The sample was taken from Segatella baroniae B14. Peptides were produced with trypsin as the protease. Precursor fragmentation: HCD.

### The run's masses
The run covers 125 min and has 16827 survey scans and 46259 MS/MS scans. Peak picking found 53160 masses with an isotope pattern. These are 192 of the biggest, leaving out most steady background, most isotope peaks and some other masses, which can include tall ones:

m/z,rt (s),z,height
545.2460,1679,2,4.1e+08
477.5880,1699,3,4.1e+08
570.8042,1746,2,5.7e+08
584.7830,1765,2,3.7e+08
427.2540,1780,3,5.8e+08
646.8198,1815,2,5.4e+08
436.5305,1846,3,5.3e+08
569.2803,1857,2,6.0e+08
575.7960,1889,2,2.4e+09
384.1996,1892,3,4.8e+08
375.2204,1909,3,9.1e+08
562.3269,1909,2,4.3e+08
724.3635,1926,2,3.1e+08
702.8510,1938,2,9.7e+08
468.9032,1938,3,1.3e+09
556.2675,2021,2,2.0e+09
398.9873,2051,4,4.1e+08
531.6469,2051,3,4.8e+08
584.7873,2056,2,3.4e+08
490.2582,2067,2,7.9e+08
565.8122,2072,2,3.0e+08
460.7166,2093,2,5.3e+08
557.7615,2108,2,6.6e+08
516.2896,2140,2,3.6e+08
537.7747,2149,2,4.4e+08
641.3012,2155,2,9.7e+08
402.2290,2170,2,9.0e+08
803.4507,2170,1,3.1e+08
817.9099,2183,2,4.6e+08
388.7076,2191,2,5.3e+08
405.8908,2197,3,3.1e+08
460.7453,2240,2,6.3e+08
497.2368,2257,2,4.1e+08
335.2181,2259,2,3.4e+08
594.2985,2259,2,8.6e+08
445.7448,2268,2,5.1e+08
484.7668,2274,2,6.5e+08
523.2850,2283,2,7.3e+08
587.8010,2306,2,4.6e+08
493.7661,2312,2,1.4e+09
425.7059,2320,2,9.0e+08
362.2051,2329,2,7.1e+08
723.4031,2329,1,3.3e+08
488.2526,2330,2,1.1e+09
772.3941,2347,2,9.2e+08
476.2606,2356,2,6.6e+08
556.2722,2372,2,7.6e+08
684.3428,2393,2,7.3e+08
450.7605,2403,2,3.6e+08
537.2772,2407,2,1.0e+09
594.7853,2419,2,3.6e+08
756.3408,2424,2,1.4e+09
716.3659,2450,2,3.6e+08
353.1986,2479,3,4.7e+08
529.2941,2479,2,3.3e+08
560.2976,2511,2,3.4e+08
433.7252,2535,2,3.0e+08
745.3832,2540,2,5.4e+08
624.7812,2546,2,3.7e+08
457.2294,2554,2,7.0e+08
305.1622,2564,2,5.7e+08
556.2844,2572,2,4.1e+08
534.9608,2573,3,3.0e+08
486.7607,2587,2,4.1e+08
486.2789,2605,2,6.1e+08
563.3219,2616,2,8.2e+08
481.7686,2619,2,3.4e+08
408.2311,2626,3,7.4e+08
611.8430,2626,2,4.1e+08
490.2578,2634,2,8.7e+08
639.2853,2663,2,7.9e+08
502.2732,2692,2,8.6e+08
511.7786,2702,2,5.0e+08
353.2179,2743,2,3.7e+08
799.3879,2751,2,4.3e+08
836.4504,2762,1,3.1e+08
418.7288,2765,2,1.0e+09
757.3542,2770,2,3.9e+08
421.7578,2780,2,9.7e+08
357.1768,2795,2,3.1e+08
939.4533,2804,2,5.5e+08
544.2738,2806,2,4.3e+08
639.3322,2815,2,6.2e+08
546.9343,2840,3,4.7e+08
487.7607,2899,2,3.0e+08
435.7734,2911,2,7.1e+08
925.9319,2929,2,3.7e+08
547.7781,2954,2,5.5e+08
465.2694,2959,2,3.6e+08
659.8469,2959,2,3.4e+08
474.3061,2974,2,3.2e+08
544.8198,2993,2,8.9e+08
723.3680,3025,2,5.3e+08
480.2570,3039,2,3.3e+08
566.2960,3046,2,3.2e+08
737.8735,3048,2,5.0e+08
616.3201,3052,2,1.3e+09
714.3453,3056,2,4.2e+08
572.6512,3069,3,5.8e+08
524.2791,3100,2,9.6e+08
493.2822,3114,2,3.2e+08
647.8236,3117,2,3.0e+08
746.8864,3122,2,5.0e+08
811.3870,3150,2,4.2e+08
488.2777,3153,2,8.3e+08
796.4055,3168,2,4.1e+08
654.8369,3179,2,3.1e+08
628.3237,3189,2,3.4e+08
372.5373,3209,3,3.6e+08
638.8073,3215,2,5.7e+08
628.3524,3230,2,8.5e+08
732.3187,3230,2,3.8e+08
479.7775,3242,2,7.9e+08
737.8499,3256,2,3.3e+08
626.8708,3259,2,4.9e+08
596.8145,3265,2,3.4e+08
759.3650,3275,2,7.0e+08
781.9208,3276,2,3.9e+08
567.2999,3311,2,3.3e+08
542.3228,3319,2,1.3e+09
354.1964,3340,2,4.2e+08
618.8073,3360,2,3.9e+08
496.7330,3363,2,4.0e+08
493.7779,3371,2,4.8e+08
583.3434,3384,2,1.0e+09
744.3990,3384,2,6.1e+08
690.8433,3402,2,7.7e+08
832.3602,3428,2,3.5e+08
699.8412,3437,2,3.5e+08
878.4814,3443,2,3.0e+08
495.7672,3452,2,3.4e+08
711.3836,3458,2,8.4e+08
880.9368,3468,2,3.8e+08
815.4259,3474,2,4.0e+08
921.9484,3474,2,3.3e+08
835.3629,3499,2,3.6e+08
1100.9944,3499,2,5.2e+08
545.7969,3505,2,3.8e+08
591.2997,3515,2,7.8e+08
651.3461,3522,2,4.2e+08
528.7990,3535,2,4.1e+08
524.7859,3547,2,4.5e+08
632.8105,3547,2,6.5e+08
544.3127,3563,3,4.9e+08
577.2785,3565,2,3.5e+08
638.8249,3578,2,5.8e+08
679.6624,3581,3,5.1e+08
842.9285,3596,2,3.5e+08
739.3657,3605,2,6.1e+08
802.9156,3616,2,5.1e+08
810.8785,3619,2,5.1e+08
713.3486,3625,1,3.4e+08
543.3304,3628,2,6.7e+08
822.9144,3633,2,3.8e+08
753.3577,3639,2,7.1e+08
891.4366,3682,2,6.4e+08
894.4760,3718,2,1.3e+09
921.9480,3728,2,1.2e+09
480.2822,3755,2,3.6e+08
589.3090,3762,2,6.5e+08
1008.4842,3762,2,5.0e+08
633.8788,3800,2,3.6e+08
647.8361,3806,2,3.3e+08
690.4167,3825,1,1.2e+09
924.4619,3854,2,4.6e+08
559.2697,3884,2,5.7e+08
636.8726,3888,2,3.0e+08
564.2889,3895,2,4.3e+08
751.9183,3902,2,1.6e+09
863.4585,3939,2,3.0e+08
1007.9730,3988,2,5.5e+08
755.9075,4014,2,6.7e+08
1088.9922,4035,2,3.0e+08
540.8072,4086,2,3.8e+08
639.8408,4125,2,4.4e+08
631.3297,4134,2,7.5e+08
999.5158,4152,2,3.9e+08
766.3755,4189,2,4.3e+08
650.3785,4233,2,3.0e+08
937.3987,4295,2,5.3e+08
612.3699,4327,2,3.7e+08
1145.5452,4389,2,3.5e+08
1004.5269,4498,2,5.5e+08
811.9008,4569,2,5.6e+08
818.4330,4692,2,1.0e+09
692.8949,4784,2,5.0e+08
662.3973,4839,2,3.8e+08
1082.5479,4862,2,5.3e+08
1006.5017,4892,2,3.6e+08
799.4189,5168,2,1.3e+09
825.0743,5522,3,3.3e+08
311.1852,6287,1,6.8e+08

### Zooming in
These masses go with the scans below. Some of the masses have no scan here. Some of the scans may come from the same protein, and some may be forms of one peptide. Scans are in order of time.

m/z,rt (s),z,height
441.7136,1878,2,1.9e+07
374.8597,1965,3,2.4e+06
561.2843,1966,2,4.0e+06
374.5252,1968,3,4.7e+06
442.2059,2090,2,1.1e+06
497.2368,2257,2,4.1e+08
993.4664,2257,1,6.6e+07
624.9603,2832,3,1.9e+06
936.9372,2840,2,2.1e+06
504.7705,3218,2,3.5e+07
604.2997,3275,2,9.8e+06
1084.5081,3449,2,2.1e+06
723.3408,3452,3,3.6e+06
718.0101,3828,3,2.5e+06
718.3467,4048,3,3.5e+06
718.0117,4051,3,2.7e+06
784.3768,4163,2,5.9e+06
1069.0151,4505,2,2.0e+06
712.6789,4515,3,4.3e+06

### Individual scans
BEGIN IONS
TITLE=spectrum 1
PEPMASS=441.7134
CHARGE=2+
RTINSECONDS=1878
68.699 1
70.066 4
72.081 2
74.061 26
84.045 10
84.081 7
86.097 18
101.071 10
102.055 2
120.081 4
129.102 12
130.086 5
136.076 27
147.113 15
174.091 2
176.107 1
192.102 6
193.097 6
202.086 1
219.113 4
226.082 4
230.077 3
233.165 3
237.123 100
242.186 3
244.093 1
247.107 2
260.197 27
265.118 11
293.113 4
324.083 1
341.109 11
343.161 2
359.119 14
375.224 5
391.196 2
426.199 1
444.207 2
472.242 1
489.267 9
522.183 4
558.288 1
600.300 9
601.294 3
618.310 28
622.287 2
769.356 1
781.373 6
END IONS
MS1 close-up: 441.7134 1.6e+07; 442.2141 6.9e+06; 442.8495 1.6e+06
Possible sequences: {"TYENDLK": "99%"}
Fragment assignments: a1 at 74.061, immonium E-H2O at 84.045, immonium K-NH3 at 84.081, immonium L/I at 86.097, immonium E at 102.055, y1-H2O at 129.102, y1-NH3 at 130.086, immonium Y at 136.076, y1 at 147.113, EN-H2O internal at 226.082, ND internal at 230.077, a2 at 237.123, y2-H2O at 242.186, EN internal at 244.093, b2-H2O at 247.107, y2 at 260.197, b2 at 265.118, YE internal at 293.113, END-H2O internal at 341.109, NDL internal at 343.161, END internal at 359.119, y3 at 375.224, y4-NH3 at 472.242, y4 at 489.267, YEND internal at 522.183, y5-H2O at 600.300, y5 at 618.310, y6 at 781.373

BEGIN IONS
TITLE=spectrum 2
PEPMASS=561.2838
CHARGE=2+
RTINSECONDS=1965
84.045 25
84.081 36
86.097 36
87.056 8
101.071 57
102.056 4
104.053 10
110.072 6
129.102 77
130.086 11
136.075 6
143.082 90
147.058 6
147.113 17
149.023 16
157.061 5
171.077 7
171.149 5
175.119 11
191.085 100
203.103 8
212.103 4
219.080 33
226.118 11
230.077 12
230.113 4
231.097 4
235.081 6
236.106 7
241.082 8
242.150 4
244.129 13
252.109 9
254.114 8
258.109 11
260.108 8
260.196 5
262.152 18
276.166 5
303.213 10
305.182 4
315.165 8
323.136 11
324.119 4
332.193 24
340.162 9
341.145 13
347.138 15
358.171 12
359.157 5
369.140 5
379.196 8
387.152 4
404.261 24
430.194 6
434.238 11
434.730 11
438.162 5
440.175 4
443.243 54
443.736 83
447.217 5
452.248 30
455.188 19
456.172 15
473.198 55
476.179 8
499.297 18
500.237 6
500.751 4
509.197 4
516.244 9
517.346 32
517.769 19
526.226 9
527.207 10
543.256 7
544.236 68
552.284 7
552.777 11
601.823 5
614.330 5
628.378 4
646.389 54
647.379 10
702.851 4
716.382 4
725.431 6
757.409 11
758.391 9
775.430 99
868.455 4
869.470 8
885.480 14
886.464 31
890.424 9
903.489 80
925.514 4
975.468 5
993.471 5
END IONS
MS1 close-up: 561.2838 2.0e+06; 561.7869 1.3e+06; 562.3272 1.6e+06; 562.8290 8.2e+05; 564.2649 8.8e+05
Possible sequences: {"SMQEELTRK": "99%"}
Fragment assignments: immonium E-H2O at 84.045, immonium K-NH3 at 84.081, immonium L/I at 86.097, immonium Q at 101.071, immonium E at 102.056, immonium M at 104.053, y1-H2O at 129.102, y1-NH3 at 130.086, y1 at 147.113, a2 at 191.085, b2 at 219.080, QE-CO internal at 230.113, QE internal at 258.109, MQ internal at 260.108, y2 at 303.213, b3 at 347.138, QEE-H2O internal at 369.140, QEE internal at 387.152, y3 at 404.261, y7-H2O(2+) at 443.243, y7-NH3(2+) at 443.736, y7(2+) at 452.248, b4 at 476.179, QEEL internal at 500.237, y4 at 517.346, y8(2+) at 517.769, parent-H2O(2+) at 552.284, parent-NH3(2+) at 552.777, y5-H2O at 628.378, y5 at 646.389, y6 at 775.430, y7-H2O at 885.480, y7-NH3 at 886.464, y7 at 903.489

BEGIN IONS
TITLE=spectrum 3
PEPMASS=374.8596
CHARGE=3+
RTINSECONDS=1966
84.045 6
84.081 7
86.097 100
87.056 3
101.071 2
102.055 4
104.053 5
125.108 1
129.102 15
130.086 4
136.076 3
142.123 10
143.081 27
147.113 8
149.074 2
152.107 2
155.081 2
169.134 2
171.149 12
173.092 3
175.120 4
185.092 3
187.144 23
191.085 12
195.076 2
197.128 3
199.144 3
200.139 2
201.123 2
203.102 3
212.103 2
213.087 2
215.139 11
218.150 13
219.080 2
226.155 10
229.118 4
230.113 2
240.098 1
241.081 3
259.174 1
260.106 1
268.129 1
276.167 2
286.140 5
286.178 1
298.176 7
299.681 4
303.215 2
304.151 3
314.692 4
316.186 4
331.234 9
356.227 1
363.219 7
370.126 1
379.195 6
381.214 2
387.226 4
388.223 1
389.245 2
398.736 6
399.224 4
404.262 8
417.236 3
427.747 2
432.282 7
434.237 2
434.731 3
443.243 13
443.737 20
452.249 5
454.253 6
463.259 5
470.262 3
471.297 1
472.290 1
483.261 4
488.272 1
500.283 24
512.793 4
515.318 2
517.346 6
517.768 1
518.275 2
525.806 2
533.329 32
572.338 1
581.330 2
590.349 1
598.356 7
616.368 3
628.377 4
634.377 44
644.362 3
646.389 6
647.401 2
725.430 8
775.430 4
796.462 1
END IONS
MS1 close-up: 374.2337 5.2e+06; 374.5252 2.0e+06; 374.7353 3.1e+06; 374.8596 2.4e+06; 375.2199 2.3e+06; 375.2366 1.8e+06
Possible sequences: {"SMQEELTRK picked at isotope +1": "99%"}
Fragment assignments: immonium E-H2O at 84.045, immonium K-NH3 at 84.081, immonium L/I at 86.097, immonium Q at 101.071, immonium E at 102.055, immonium M at 104.053, y1-H2O at 129.102, y1-NH3 at 130.086, y1 at 147.113, a2 at 191.085, b2 at 219.080, y4(2+) at 259.174, y2 at 303.215, y5-H2O(2+) at 314.692, y6(2+) at 388.223, y3 at 404.262, y7-H2O(2+) at 443.243, y7-NH3(2+) at 443.737, y7(2+) at 452.249, ELTR internal at 500.283, y4 at 517.346, y8(2+) at 517.768, y5-H2O at 628.377, y5 at 646.389, y6 at 775.430

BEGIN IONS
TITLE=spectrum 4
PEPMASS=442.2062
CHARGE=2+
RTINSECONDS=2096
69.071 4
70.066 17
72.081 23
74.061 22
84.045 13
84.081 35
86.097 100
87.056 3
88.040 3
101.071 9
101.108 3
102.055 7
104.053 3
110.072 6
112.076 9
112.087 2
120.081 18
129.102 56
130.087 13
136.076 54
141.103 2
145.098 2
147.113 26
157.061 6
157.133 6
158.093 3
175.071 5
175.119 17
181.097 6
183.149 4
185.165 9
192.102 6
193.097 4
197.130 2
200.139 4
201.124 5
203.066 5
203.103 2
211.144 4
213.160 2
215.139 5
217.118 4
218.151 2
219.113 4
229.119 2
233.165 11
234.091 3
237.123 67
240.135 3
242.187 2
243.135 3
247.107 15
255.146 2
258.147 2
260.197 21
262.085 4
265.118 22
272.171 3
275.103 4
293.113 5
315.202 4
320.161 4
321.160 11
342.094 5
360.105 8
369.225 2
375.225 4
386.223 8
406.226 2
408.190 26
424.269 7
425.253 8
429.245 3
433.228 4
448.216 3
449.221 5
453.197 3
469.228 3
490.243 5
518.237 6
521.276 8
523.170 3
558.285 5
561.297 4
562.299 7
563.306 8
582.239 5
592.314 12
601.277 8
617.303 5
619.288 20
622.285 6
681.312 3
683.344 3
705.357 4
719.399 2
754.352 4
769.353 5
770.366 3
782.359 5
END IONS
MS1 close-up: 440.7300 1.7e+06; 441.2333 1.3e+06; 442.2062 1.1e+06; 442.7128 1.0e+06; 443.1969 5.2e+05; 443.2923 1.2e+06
Relative to scan 1, this peptide measures about 0.99 Da heavier. The peaks in common include scan 1's b2, y1, y2 and y3. Shifted by that mass: scan 1's y5 to 619.288, y6 to 782.359.
Possible sequences: {"TYEN(+0.98)DLK": "99%"}
Fragment assignments: a1 at 74.061, immonium E-H2O at 84.045, immonium K-NH3 at 84.081, immonium L/I at 86.097, immonium D at 88.040, immonium K at 101.108, immonium E at 102.055, y1-H2O at 129.102, y1-NH3 at 130.087, immonium Y at 136.076, y1 at 147.113, DL-CO internal at 201.124, DL internal at 229.119, a2 at 237.123, y2-H2O at 242.187, b2-H2O at 247.107, y2 at 260.197, b2 at 265.118, YE-H2O internal at 275.103, YE internal at 293.113, EN(+0.98)D-H2O internal at 342.094, EN(+0.98)D internal at 360.105, y3 at 375.225, YEN(+0.98)D internal at 523.170, y5-H2O at 601.277, y5 at 619.288, y6 at 782.359

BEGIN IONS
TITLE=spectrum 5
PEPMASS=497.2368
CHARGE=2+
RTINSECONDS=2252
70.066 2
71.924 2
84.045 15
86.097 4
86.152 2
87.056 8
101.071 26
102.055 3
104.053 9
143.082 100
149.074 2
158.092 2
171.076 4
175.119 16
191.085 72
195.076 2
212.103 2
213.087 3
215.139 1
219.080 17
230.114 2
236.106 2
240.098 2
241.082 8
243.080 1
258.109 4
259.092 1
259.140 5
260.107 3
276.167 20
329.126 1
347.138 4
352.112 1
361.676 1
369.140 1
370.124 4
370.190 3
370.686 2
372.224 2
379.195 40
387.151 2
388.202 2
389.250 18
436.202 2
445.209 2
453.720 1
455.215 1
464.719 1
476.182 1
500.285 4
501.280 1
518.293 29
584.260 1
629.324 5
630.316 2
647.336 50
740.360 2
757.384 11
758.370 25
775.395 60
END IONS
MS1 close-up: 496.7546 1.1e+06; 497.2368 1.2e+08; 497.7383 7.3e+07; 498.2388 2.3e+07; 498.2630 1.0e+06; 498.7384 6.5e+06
Against scan 2, the neutral mass is about 128.09 Da lighter. The peaks in common include scan 2's b2, b3 and b4. Moved by the same mass: scan 2's y2 to 175.119 (y1 here), y3 to 276.167 (y2 here), y4 to 389.250 (y3 here), y5 to 518.293 (y4 here), y6 to 647.336 (y5 here).
Possible sequences: {"SMQEELTR": "99%"}
Fragment assignments: immonium E-H2O at 84.045, immonium L/I at 86.097, immonium Q at 101.071, immonium E at 102.055, immonium M at 104.053, y1-NH3 at 158.092, y1 at 175.119, a2 at 191.085, LT internal at 215.139, b2 at 219.080, QE-CO internal at 230.114, QE-H2O internal at 240.098, EE-H2O internal at 241.082, QE internal at 258.109, EE internal at 259.092, y2-NH3 at 259.140, MQ internal at 260.107, y2 at 276.167, b3-H2O at 329.126, b3 at 347.138, QEE-H2O internal at 369.140, y3-NH3 at 372.224, y6-H2O(2+) at 379.195, QEE internal at 387.151, y6(2+) at 388.202, y3 at 389.250, y7-NH3(2+) at 445.209, y7(2+) at 453.720, b4 at 476.182, y4-H2O at 500.285, y4 at 518.293, y5-H2O at 629.324, y5-NH3 at 630.316, y5 at 647.336, y6-H2O at 757.384, y6-NH3 at 758.370, y6 at 775.395

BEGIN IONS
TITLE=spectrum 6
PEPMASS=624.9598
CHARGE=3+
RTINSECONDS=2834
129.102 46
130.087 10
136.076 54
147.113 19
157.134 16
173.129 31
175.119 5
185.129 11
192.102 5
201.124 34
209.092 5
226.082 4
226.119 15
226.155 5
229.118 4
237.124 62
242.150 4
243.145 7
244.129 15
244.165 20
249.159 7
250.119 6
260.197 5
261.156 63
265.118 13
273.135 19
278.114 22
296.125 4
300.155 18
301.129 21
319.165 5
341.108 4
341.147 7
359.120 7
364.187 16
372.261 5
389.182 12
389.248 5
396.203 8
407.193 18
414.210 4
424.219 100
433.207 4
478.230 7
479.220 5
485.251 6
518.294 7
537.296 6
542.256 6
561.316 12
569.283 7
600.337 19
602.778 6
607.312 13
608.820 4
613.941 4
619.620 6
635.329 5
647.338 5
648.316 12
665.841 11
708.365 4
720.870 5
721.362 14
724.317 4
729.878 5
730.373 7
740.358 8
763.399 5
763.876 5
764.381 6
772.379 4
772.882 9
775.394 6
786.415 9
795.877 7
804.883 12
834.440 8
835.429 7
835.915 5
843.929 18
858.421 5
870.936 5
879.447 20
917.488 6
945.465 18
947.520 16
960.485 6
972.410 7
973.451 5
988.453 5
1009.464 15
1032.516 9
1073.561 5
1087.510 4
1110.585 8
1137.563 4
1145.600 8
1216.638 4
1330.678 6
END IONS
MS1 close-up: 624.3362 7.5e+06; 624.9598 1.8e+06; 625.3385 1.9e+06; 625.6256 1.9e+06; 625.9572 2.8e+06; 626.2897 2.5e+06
Against scan 5, the neutral mass is about 879.40 Da heavier. Shared peaks include scan 5's y1, y3, y4, y5 and y6.
Possible sequences: {"TYENDLKSM(+15.99)QEELTR": "99%"}
Fragment assignments: immonium Y at 136.076, y1 at 175.119, a2 at 237.124, b2 at 265.118, y3 at 389.248, y4 at 518.294, y9(2+) at 569.283, y5 at 647.338, y12-CH4SO(2+) at 708.365, y12(2+) at 740.358, y13-CH4SO(2+) at 772.882, y6 at 775.394, y13-H2O(2+) at 795.877, y13(2+) at 804.883, y8-CH4SO at 945.465, y8 at 1009.464, y9-CH4SO at 1073.561, y9 at 1137.563
Probable second peptide in the scan: IADLQNALDEC(+57.02)QKKPK (3+), giving y1 at 147.113, b2 at 185.129, y2 at 244.165, b3 at 300.155, y3 at 372.261, y7 at 917.488, y8 at 1032.516, y9 at 1145.600, y10 at 1216.638, y11 at 1330.678

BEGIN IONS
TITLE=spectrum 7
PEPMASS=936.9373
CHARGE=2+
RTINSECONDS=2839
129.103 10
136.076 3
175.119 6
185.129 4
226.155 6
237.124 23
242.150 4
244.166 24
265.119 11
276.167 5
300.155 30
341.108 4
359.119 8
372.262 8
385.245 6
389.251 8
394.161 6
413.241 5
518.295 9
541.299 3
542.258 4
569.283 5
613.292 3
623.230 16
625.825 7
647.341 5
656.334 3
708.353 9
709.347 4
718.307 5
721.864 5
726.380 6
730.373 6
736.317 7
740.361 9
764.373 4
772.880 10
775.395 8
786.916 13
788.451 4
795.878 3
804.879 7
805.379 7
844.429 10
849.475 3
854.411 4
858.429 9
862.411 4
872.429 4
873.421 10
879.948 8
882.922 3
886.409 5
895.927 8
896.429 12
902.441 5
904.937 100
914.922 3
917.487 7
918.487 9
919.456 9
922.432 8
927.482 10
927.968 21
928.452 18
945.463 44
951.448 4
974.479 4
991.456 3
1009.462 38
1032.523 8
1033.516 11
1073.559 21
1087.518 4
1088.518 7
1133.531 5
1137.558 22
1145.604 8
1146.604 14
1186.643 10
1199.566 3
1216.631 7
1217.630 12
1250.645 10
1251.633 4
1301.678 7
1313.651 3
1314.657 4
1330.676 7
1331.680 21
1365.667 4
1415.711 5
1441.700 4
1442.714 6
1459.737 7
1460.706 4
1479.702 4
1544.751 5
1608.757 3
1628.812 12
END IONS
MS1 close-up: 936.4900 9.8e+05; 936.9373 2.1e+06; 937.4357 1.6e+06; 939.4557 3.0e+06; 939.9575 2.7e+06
The same neutral mass as scan 6, at another charge and at about the same time. Recurring here: scan 6's y4, y5, y6, y8, y9, y9(2+), y12(2+) and y13(2+).
Possible sequences: {"TYENDLKSM(+15.99)QEELTR": "99%"}
Fragment assignments: immonium Y at 136.076, y1 at 175.119, a2 at 237.124, b2 at 265.119, y2 at 276.167, END-H2O internal at 341.108, END internal at 359.119, y3 at 389.251, b3 at 394.161, y4 at 518.295, y9(2+) at 569.283, b5 at 623.230, y10(2+) at 625.825, y5 at 647.341, b6-H2O at 718.307, b6 at 736.317, y12(2+) at 740.361, y13-CH4SO(2+) at 772.880, y6 at 775.395, y13-H2O(2+) at 795.878, y13(2+) at 804.879, y13(2+) iso1 at 805.379, y14-CH4SO(2+) at 854.411, y7-CH4SO at 858.429, y14(2+) at 886.409, parent-CH4SO(2+) at 904.937, y7 at 922.432, y8-CH4SO at 945.463, b8 at 951.448, y8-H2O at 991.456, y8 at 1009.462, y9-CH4SO at 1073.559, y9 at 1137.558, y10-CH4SO at 1186.643, y10 at 1250.645, y11-CH4SO at 1301.678, y11 at 1365.667, y12-CH4SO at 1415.711, y12 at 1479.702, y13-CH4SO at 1544.751, y13 at 1608.757

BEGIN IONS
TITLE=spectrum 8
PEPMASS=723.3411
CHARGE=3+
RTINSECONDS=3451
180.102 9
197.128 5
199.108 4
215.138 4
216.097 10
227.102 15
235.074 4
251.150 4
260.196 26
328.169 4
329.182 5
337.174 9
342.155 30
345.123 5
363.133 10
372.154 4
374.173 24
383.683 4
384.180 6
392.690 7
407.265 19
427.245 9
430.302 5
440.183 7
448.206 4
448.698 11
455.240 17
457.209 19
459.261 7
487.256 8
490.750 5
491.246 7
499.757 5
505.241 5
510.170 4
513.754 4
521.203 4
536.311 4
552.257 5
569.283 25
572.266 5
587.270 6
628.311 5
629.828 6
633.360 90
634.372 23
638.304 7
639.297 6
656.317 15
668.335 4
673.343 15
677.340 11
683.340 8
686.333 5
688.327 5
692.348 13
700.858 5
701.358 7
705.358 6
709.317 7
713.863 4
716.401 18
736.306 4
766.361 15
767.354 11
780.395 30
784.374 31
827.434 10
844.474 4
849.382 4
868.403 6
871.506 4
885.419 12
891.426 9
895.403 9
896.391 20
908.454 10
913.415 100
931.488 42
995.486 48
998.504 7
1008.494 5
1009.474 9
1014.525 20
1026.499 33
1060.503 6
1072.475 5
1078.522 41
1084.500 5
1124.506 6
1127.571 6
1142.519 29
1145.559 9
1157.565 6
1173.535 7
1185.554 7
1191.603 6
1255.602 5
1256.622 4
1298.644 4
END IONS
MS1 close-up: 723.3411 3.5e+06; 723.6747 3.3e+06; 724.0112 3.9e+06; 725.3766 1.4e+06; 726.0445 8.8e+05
Possible sequences: {"FGHLNSQEIM(+15.99)SQM(+15.99)PEFIK": "99%"}
Fragment assignments: PE-CO internal at 199.108, SQ internal at 216.097, PE internal at 227.102, M(+15.99)S internal at 235.074, HL internal at 251.150, y2 at 260.196, b3 at 342.155, M(+15.99)SQ-H2O internal at 345.123, M(+15.99)SQ internal at 363.133, PEF internal at 374.173, b7-H2O(2+) at 383.683, b7-NH3(2+) at 384.180, b7(2+) at 392.690, y3 at 407.265, a4 at 427.245, b8-H2O(2+) at 448.206, b8-NH3(2+) at 448.698, b4 at 455.240, b8(2+) at 457.209, PEFI internal at 487.256, b9-NH3(2+) at 505.241, M(+15.99)SQM(+15.99) internal at 510.170, b9(2+) at 513.754, M(+15.99)PEF internal at 521.203, y4 at 536.311, b5-NH3 at 552.257, b5 at 569.283, b10(2+) at 587.270, y10(2+) at 628.311, y5 at 633.360, b6-H2O at 638.304, b6 at 656.317, y6-CH4SO at 716.401, b7-H2O at 766.361, b7-NH3 at 767.354, y6 at 780.395, b7 at 784.374, a8 at 885.419, y7-NH3 at 891.426, b8-H2O at 895.403, b8-NH3 at 896.391, y7 at 908.454, b8 at 913.415, y8-CH4SO at 931.488, y8 at 995.486, a9 at 998.504, b9-H2O at 1008.494, b9-NH3 at 1009.474, b9 at 1026.499, y9-CH4SO at 1078.522, y9-H2O at 1124.506, y9 at 1142.519, b10 at 1173.535, y10-CH4SO at 1191.603, y10 at 1255.602

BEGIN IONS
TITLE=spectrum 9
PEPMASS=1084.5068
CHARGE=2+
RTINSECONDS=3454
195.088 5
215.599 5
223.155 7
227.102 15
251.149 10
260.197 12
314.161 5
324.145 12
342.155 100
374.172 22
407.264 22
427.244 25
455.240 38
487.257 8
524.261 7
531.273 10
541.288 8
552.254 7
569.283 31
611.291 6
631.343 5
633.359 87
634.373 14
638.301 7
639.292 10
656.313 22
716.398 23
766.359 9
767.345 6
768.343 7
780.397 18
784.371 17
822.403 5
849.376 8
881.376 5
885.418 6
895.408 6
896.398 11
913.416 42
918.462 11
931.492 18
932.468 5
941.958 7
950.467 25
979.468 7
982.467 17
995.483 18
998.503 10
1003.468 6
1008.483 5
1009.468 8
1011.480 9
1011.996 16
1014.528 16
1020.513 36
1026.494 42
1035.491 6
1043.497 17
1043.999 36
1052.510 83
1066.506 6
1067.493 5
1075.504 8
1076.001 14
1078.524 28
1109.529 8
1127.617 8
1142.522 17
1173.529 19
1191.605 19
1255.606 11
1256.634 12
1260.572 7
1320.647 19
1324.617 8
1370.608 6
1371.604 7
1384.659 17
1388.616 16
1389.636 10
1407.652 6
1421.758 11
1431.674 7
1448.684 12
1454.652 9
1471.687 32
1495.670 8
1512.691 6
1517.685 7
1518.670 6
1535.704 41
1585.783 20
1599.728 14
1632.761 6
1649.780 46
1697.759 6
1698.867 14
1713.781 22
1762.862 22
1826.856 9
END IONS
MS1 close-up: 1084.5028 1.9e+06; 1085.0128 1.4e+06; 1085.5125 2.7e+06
The same neutral mass as scan 8, at another charge and at about the same time. Shared peaks include that scan's b10, y2, y3, y5, y6, y8, y9 and y10.
Possible sequences: {"FGHLNSQEIM(+15.99)SQM(+15.99)PEFIK": "99%"}
Fragment assignments: GH internal at 195.088, HL-CO internal at 223.155, PE internal at 227.102, HL internal at 251.149, y2 at 260.197, a3 at 314.161, b3-H2O at 324.145, b3 at 342.155, PEF internal at 374.172, y3 at 407.264, a4 at 427.244, b4 at 455.240, PEFI internal at 487.257, a5 at 541.288, b5-NH3 at 552.254, b5 at 569.283, y5 at 633.359, b6-H2O at 638.301, b6-NH3 at 639.292, b6 at 656.313, y6-CH4SO at 716.398, b7-H2O at 766.359, b7-NH3 at 767.345, b13(2+) at 768.343, y6 at 780.397, b7 at 784.371, b15(2+) at 881.376, a8 at 885.418, b8-H2O at 895.408, b8-NH3 at 896.398, b8 at 913.416, y8-CH4SO at 931.492, y16-CH4SO(2+) at 950.467, y16(2+) at 982.467, y8 at 995.483, a9 at 998.503, b9-H2O at 1008.483, b9-NH3 at 1009.468, b9 at 1026.494, parent-CH4SO(2+) at 1052.510, parent-H2O(2+) at 1075.504, parent-NH3(2+) at 1076.001, y9-CH4SO at 1078.524, b10-CH4SO at 1109.529, y9 at 1142.522, b10 at 1173.529, y10-CH4SO at 1191.605, y10 at 1255.606, b11 at 1260.572, y11-CH4SO at 1320.647, b12-CH4SO at 1324.617, b12-H2O at 1370.608, b12-NH3 at 1371.604, y11 at 1384.659, b12 at 1388.616, y12-NH3 at 1495.670, y12 at 1512.691, y13 at 1599.728, y14-CH4SO at 1649.780, b15-CH4SO at 1697.759, y14 at 1713.781, y15-CH4SO at 1762.862, y15 at 1826.856

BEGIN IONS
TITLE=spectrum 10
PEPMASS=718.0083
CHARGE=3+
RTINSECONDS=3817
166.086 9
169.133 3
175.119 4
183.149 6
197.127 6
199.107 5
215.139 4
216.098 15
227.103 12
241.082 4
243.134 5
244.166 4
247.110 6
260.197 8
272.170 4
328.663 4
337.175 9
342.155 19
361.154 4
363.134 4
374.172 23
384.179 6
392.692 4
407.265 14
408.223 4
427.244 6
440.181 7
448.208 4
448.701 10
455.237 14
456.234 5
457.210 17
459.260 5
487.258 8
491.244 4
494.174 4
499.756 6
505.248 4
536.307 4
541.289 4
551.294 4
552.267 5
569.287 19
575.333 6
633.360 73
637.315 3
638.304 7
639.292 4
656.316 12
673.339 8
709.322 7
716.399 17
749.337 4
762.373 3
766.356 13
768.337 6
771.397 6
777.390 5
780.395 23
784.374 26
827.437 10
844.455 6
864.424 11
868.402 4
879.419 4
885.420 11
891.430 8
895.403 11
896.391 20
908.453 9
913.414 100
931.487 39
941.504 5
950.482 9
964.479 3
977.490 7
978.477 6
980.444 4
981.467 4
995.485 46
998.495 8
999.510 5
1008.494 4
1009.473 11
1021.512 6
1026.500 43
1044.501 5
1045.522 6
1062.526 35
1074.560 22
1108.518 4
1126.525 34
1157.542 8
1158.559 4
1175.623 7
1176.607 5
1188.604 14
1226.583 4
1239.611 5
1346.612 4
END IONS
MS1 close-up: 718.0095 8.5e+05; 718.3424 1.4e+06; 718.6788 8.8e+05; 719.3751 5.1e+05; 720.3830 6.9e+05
Relative to scan 9, this peptide measures about 16.00 Da lighter. Shared peaks include that scan's b7, b8, b9, y2, y3, y5, y6 and y8. Moved by the same mass: scan 9's b10 to 1157.542, y9 to 1126.525, y10 to 1239.611.
Possible sequences: {"FGHLNSQEIMSQM(+15.99)PEFIK": "99%"}
Fragment assignments: PE-CO internal at 199.107, EI-CO internal at 215.139, SQ internal at 216.098, PE internal at 227.103, EI internal at 243.134, y2 at 260.197, b6(2+) at 328.663, b3 at 342.155, SQM(+15.99) internal at 363.134, EIM internal at 374.172, b7-NH3(2+) at 384.179, b7(2+) at 392.692, y3 at 407.265, a4 at 427.244, b8-H2O(2+) at 448.208, b8-NH3(2+) at 448.701, b4 at 455.237, b8(2+) at 457.210, PEFI internal at 487.258, MSQM(+15.99) internal at 494.174, y4 at 536.307, a5 at 541.289, b5 at 569.287, y5 at 633.360, b6-H2O at 638.304, b6-NH3 at 639.292, b6 at 656.316, y6-CH4SO at 716.399, b7-H2O at 766.356, y6 at 780.395, b7 at 784.374, y7-CH4SO at 844.455, a8 at 885.420, y7-NH3 at 891.430, b8-H2O at 895.403, b8-NH3 at 896.391, y7 at 908.453, b8 at 913.414, y8-CH4SO at 931.487, y8 at 995.485, b9-H2O at 1008.494, b9-NH3 at 1009.473, b9 at 1026.500, y9-CH4SO at 1062.526, y9-H2O at 1108.518, y9 at 1126.525, b10 at 1157.542, y10 at 1239.611

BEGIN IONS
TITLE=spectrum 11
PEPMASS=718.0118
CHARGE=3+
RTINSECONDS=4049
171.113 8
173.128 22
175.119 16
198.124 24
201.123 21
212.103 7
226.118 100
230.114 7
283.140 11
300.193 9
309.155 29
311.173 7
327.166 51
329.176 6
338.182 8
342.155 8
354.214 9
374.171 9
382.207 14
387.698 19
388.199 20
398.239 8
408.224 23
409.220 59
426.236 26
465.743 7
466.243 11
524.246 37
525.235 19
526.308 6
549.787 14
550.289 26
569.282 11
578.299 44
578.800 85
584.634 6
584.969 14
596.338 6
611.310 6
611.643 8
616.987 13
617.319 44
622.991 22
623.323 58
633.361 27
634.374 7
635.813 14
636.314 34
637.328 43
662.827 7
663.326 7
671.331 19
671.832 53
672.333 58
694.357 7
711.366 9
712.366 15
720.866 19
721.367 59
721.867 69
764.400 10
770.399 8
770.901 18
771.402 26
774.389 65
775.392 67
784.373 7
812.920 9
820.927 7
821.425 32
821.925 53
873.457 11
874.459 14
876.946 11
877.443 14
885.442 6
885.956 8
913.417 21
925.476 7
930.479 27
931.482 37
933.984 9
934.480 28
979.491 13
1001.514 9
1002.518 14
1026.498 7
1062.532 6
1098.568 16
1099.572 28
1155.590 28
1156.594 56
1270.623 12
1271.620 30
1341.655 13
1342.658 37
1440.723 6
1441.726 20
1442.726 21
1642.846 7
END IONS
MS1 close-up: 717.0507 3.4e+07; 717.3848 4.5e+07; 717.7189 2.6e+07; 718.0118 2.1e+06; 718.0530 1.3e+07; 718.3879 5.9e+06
Same precursor as scan 10, but 4 min later. A modification may sit on another residue here, which would move the fragments between the two sites. Recurring here: scan 10's b3, b5, b7, b8, b9 and y5.
Possible sequences: {"FGHLNSQEIM(+15.99)SQMPEFIK": "90%"}
Fragment assignments: b3 at 342.155, b5 at 569.282, y5 at 633.361, y6 at 764.400, b7 at 784.373, b8 at 913.417, y8 at 979.491, b9 at 1026.498, y9-CH4SO at 1062.532
Probable second peptide in the scan: LGIPQTVVADGPAGVHIDAYR (3+), giving b2 at 171.113, y1 at 175.119, y2 at 338.182, y3 at 409.220, y4 at 524.246, y5 at 637.328, y6 at 774.389, y7 at 873.457, y8 at 930.479, y9 at 1001.514, y10 at 1098.568, y11 at 1155.590, y12 at 1270.623, y13 at 1341.655, y14 at 1440.723

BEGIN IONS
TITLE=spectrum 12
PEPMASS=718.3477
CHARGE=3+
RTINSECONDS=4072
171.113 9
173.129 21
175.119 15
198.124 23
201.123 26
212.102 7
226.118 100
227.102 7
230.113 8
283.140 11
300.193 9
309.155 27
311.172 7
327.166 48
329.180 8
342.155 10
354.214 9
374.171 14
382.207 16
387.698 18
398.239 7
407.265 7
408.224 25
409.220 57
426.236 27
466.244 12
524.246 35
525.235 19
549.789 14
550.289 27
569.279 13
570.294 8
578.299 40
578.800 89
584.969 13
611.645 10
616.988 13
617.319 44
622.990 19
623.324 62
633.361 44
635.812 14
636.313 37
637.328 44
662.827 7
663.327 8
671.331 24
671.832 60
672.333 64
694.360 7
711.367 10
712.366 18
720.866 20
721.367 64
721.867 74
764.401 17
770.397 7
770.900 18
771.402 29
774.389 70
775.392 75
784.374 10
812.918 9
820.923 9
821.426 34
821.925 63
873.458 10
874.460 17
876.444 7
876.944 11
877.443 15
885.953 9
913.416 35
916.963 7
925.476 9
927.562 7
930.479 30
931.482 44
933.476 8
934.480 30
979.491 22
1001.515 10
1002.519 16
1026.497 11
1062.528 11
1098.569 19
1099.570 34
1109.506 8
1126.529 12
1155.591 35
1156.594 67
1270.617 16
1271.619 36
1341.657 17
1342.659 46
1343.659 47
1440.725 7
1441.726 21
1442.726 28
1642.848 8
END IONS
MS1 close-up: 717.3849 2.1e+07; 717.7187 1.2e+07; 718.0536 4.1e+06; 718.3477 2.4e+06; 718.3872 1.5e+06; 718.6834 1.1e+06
Possible sequences: {"FGHLNSQEIM(+15.99)SQMPEFIK picked at isotope +1": "90%"}
Fragment assignments: b3 at 342.155, y3 at 407.265, b5 at 569.279, y5 at 633.361, y6 at 764.401, b7 at 784.374, b8 at 913.416, y8 at 979.491, b9 at 1026.497, y9-CH4SO at 1062.528, y9-NH3 at 1109.506, y9 at 1126.529

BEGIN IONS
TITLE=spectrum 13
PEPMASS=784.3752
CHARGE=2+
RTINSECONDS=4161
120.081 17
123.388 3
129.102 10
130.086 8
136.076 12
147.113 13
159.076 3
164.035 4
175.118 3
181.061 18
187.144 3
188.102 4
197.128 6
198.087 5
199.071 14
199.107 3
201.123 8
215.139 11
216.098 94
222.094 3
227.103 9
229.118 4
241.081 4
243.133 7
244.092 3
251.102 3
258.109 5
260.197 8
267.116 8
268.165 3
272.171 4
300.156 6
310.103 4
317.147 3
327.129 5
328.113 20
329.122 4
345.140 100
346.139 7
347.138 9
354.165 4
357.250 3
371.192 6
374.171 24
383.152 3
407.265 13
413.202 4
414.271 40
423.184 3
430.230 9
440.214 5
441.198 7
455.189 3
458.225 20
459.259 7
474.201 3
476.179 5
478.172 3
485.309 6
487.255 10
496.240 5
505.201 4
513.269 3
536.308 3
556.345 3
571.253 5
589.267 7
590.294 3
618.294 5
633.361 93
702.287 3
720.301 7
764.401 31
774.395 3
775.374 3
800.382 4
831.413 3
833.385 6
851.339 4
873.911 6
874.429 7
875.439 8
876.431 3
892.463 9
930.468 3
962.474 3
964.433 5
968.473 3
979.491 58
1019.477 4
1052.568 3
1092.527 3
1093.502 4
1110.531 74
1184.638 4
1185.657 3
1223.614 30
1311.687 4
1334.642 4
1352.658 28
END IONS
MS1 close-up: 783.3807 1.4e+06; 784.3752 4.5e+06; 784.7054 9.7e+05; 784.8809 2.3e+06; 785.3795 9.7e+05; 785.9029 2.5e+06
Relative to scan 10, the neutral mass is about 584.27 Da lighter. Recurring here: scan 10's y2, y3, y4 and y5.
Possible sequences: {"SQEIMSQMPEFIK": "99%"}
Fragment assignments: immonium F at 120.081, y1-H2O at 129.102, y1-NH3 at 130.086, y1 at 147.113, a2 at 188.102, b2-H2O at 198.087, b2-NH3 at 199.071, PE-CO internal at 199.107, EI-CO internal at 215.139, b2 at 216.098, PE internal at 227.103, EI internal at 243.133, QE internal at 258.109, y2 at 260.197, a3 at 317.147, b3-H2O at 327.129, b3-NH3 at 328.113, b3 at 345.140, MSQ internal at 347.138, QEI internal at 371.192, PEF internal at 374.171, y3 at 407.265, a4 at 430.230, b4-H2O at 440.214, b4-NH3 at 441.198, b4 at 458.225, PEFI internal at 487.255, y4 at 536.308, b5-H2O at 571.253, b5 at 589.267, y5 at 633.361, y6 at 764.401, parent-H2O(2+) at 775.374, y7-NH3 at 875.439, y7 at 892.463, y8 at 979.491, y9-H2O at 1092.527, y9-NH3 at 1093.502, y9 at 1110.531, y10 at 1223.614, y11-H2O at 1334.642, y11 at 1352.658

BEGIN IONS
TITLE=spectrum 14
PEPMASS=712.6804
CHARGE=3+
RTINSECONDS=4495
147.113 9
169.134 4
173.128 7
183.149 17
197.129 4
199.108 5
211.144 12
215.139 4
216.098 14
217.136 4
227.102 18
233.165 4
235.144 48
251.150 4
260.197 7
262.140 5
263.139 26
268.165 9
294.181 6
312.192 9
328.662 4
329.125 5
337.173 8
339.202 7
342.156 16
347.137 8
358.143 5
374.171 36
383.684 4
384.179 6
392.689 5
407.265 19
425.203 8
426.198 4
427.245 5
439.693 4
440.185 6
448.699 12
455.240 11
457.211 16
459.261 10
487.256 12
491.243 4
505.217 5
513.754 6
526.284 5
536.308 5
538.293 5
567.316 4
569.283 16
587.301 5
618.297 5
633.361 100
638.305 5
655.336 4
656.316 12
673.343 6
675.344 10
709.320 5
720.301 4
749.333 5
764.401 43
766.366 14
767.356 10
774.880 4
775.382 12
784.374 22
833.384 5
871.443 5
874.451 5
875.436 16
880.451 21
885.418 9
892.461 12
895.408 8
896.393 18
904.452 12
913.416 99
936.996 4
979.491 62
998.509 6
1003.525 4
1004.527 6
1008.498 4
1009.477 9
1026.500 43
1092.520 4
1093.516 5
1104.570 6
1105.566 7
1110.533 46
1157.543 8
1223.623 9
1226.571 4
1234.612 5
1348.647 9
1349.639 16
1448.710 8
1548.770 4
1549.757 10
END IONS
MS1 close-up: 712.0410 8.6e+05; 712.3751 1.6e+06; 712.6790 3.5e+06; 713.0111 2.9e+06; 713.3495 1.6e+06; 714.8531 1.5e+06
Relative to scan 10, the neutral mass is about 15.98 Da lighter. The peaks in common include that scan's b8, b8(2+), b9, b10, y2, y3, y4 and y5. Moved by the same mass: that scan's y6 to 764.401, y7 to 892.461, y8 to 979.491, y9 to 1110.533, y10 to 1223.623.
Possible sequences: {"FGHLNSQEIMSQMPEFIK": "99%"}
Fragment assignments: y1 at 147.113, PE-CO internal at 199.108, SQ internal at 216.098, PE internal at 227.102, HL internal at 251.150, y2 at 260.197, b6(2+) at 328.662, MSQ-H2O internal at 329.125, b3 at 342.156, MSQ internal at 347.137, MPE internal at 358.143, PEF internal at 374.171, b7-H2O(2+) at 383.684, b7-NH3(2+) at 384.179, b7(2+) at 392.689, y3 at 407.265, a4 at 427.245, b8-NH3(2+) at 448.699, b4 at 455.240, b8(2+) at 457.211, PEFI internal at 487.256, b9(2+) at 513.754, y4 at 536.308, b5 at 569.283, y5 at 633.361, b6-H2O at 638.305, b6 at 656.316, y6 at 764.401, b7-H2O at 766.366, b7 at 784.374, y7-H2O at 874.451, y7-NH3 at 875.436, a8 at 885.418, y7 at 892.461, b8-H2O at 895.408, b8-NH3 at 896.393, b8 at 913.416, y8 at 979.491, a9 at 998.509, b9-H2O at 1008.498, b9-NH3 at 1009.477, b9 at 1026.500, y9-H2O at 1092.520, y9-NH3 at 1093.516, y9 at 1110.533, b10 at 1157.543, y10 at 1223.623, b11-H2O at 1226.571
Probable second peptide in the scan: YVLPLTVDETVTQHLYDK (3+), giving y2 at 262.140, b2 at 263.139, y3 at 425.203, y5 at 675.344, y7 at 904.452, y8 at 1003.525, y9 at 1104.570, y11 at 1348.647

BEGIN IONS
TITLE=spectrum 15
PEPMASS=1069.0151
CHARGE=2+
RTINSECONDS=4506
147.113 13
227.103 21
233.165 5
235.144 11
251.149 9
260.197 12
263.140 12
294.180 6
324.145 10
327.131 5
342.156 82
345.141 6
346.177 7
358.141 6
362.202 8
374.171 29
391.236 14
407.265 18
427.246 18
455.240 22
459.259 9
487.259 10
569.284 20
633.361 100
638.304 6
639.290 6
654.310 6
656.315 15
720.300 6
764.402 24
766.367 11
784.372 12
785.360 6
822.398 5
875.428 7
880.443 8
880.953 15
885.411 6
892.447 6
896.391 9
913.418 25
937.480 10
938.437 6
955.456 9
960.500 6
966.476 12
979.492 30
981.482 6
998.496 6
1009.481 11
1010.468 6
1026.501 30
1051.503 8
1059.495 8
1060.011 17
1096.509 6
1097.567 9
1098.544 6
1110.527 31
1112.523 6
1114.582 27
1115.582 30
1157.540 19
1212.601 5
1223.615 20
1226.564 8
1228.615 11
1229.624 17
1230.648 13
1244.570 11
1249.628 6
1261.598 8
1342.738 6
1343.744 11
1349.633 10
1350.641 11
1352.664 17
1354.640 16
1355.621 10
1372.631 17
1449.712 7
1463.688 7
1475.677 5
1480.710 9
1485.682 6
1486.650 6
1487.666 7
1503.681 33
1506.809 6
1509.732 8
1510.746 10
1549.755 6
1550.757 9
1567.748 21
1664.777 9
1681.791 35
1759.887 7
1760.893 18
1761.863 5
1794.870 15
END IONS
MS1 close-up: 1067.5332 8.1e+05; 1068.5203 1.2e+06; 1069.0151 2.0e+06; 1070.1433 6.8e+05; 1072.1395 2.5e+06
Possible sequences: {"FGHLNSQEIMSQMPEFIK picked at isotope +1": "99%"}
Fragment assignments: y1 at 147.113, PE internal at 227.103, HL internal at 251.149, y2 at 260.197, b3-H2O at 324.145, SQE-H2O internal at 327.131, b3 at 342.156, SQE internal at 345.141, MPE internal at 358.141, EIM internal at 374.171, y3 at 407.265, a4 at 427.246, b4 at 455.240, b5 at 569.284, y5 at 633.361, b6-H2O at 638.304, b6-NH3 at 639.290, b6 at 656.315, y6 at 764.402, b7-H2O at 766.367, b7 at 784.372, y7-NH3 at 875.428, b8-NH3 at 896.391, b8 at 913.418, y16(2+) at 966.476, y8 at 979.492, b9-NH3 at 1009.481, b9 at 1026.501, parent-NH3(2+) at 1060.011, y9 at 1110.527, b10 at 1157.540, y10 at 1223.615, b11-H2O at 1226.564, b11 at 1244.570, y11 at 1352.664, b12 at 1372.631, y12-NH3 at 1463.688, a13 at 1475.677, y12 at 1480.710, b13-NH3 at 1486.650, b13-NH3 iso1 at 1487.666, b13 at 1503.681, y13 at 1567.748, y14-NH3 at 1664.777, y14 at 1681.791, y15 at 1794.870

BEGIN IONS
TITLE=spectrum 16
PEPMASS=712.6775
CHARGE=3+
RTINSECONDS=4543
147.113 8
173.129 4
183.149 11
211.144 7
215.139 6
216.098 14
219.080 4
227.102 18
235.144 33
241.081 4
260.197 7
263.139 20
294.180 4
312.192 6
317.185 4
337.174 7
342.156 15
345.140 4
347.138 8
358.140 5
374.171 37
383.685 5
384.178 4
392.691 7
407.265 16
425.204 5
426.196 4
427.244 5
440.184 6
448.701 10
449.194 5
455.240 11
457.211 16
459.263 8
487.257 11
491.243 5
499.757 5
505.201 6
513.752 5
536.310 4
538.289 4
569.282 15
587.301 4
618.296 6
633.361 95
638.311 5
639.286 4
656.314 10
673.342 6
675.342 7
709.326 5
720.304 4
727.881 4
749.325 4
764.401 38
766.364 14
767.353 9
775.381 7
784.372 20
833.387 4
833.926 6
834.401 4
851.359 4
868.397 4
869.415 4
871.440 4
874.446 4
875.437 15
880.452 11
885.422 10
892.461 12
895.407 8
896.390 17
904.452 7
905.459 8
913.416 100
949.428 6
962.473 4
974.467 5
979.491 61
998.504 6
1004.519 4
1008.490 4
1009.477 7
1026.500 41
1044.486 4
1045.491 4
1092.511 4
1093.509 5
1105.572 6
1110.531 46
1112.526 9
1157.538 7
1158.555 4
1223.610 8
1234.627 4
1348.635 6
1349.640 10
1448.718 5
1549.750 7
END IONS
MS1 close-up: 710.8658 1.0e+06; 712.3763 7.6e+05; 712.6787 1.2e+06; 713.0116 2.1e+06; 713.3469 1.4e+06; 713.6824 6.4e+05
The same precursor as scan 14. Shared peaks include that scan's y3, y4, y5, y6, y7, y8, y9 and y10.
Possible sequences: {"FGHLNSQEIMSQMPEFIK": "99%"}
Fragment assignments: y1 at 147.113, SQ internal at 216.098, MS internal at 219.080, PE internal at 227.102, y2 at 260.197, y5(2+) at 317.185, b3 at 342.156, SQE internal at 345.140, MSQ internal at 347.138, MPE internal at 358.140, PEF internal at 374.171, b7-H2O(2+) at 383.685, b7-NH3(2+) at 384.178, b7(2+) at 392.691, y3 at 407.265, a4 at 427.244, b8-NH3(2+) at 448.701, b4 at 455.240, b8(2+) at 457.211, PEFI internal at 487.257, b9(2+) at 513.752, y4 at 536.310, b5 at 569.282, y5 at 633.361, b6-H2O at 638.311, b6-NH3 at 639.286, b6 at 656.314, y6 at 764.401, b7-H2O at 766.364, b7-NH3 at 767.353, b7 at 784.372, y7-H2O at 874.446, y7-NH3 at 875.437, a8 at 885.422, y7 at 892.461, b8-H2O at 895.407, b8-NH3 at 896.390, b8 at 913.416, y8-NH3 at 962.473, y8 at 979.491, a9 at 998.504, b9-H2O at 1008.490, b9-NH3 at 1009.477, b9 at 1026.500, y9-H2O at 1092.511, y9-NH3 at 1093.509, y9 at 1110.531, b10 at 1157.538, y10 at 1223.610, y13-H2O at 1549.750
Probable second peptide in the scan: YVLPLTVDETVTQHLYDK (3+), giving b2 at 263.139, y3 at 425.204, y4 at 538.289, y5 at 675.342, y7 at 904.452, y11 at 1348.635

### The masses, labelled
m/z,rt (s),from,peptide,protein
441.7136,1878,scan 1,TYENDLK,Cationic outer membrane protein OmpH (D8DT44)
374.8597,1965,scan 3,SMQEELTRK picked at isotope +1,Cationic outer membrane protein OmpH (D8DT44)
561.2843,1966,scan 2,SMQEELTRK,Cationic outer membrane protein OmpH (D8DT44)
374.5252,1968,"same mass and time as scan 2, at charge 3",SMQEELTRK,Cationic outer membrane protein OmpH (D8DT44)
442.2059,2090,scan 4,TYEN(+0.98)DLK,Cationic outer membrane protein OmpH (D8DT44)
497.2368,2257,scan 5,SMQEELTR,Cationic outer membrane protein OmpH (D8DT44)
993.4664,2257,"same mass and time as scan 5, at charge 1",SMQEELTR,Cationic outer membrane protein OmpH (D8DT44)
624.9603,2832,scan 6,TYENDLKSM(+15.99)QEELTR,Cationic outer membrane protein OmpH (D8DT44)
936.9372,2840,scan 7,TYENDLKSM(+15.99)QEELTR,Cationic outer membrane protein OmpH (D8DT44)
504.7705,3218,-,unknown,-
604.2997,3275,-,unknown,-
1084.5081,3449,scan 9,FGHLNSQEIM(+15.99)SQM(+15.99)PEFIK,Cationic outer membrane protein OmpH (D8DT44)
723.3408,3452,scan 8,FGHLNSQEIM(+15.99)SQM(+15.99)PEFIK,Cationic outer membrane protein OmpH (D8DT44)
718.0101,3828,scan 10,FGHLNSQEIMSQM(+15.99)PEFIK,Cationic outer membrane protein OmpH (D8DT44)
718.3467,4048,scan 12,FGHLNSQEIM(+15.99)SQMPEFIK picked at isotope +1,Cationic outer membrane protein OmpH (D8DT44)
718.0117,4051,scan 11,FGHLNSQEIM(+15.99)SQMPEFIK,Cationic outer membrane protein OmpH (D8DT44)
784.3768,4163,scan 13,SQEIMSQMPEFIK,Cationic outer membrane protein OmpH (D8DT44)
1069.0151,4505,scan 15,FGHLNSQEIMSQMPEFIK picked at isotope +1,Cationic outer membrane protein OmpH (D8DT44)
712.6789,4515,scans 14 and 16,FGHLNSQEIMSQMPEFIK,Cationic outer membrane protein OmpH (D8DT44)

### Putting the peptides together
- Scans 1, 2, 3, 4, 5, 6, 7, 8, 9, 10, 11, 12, 13, 14, 15 and 16: 6 peptides of Cationic outer membrane protein OmpH (ompH_1, D8DT44, Segatella baroniae). These scans cover residues 22-39 and 50-65 of its 167 residues.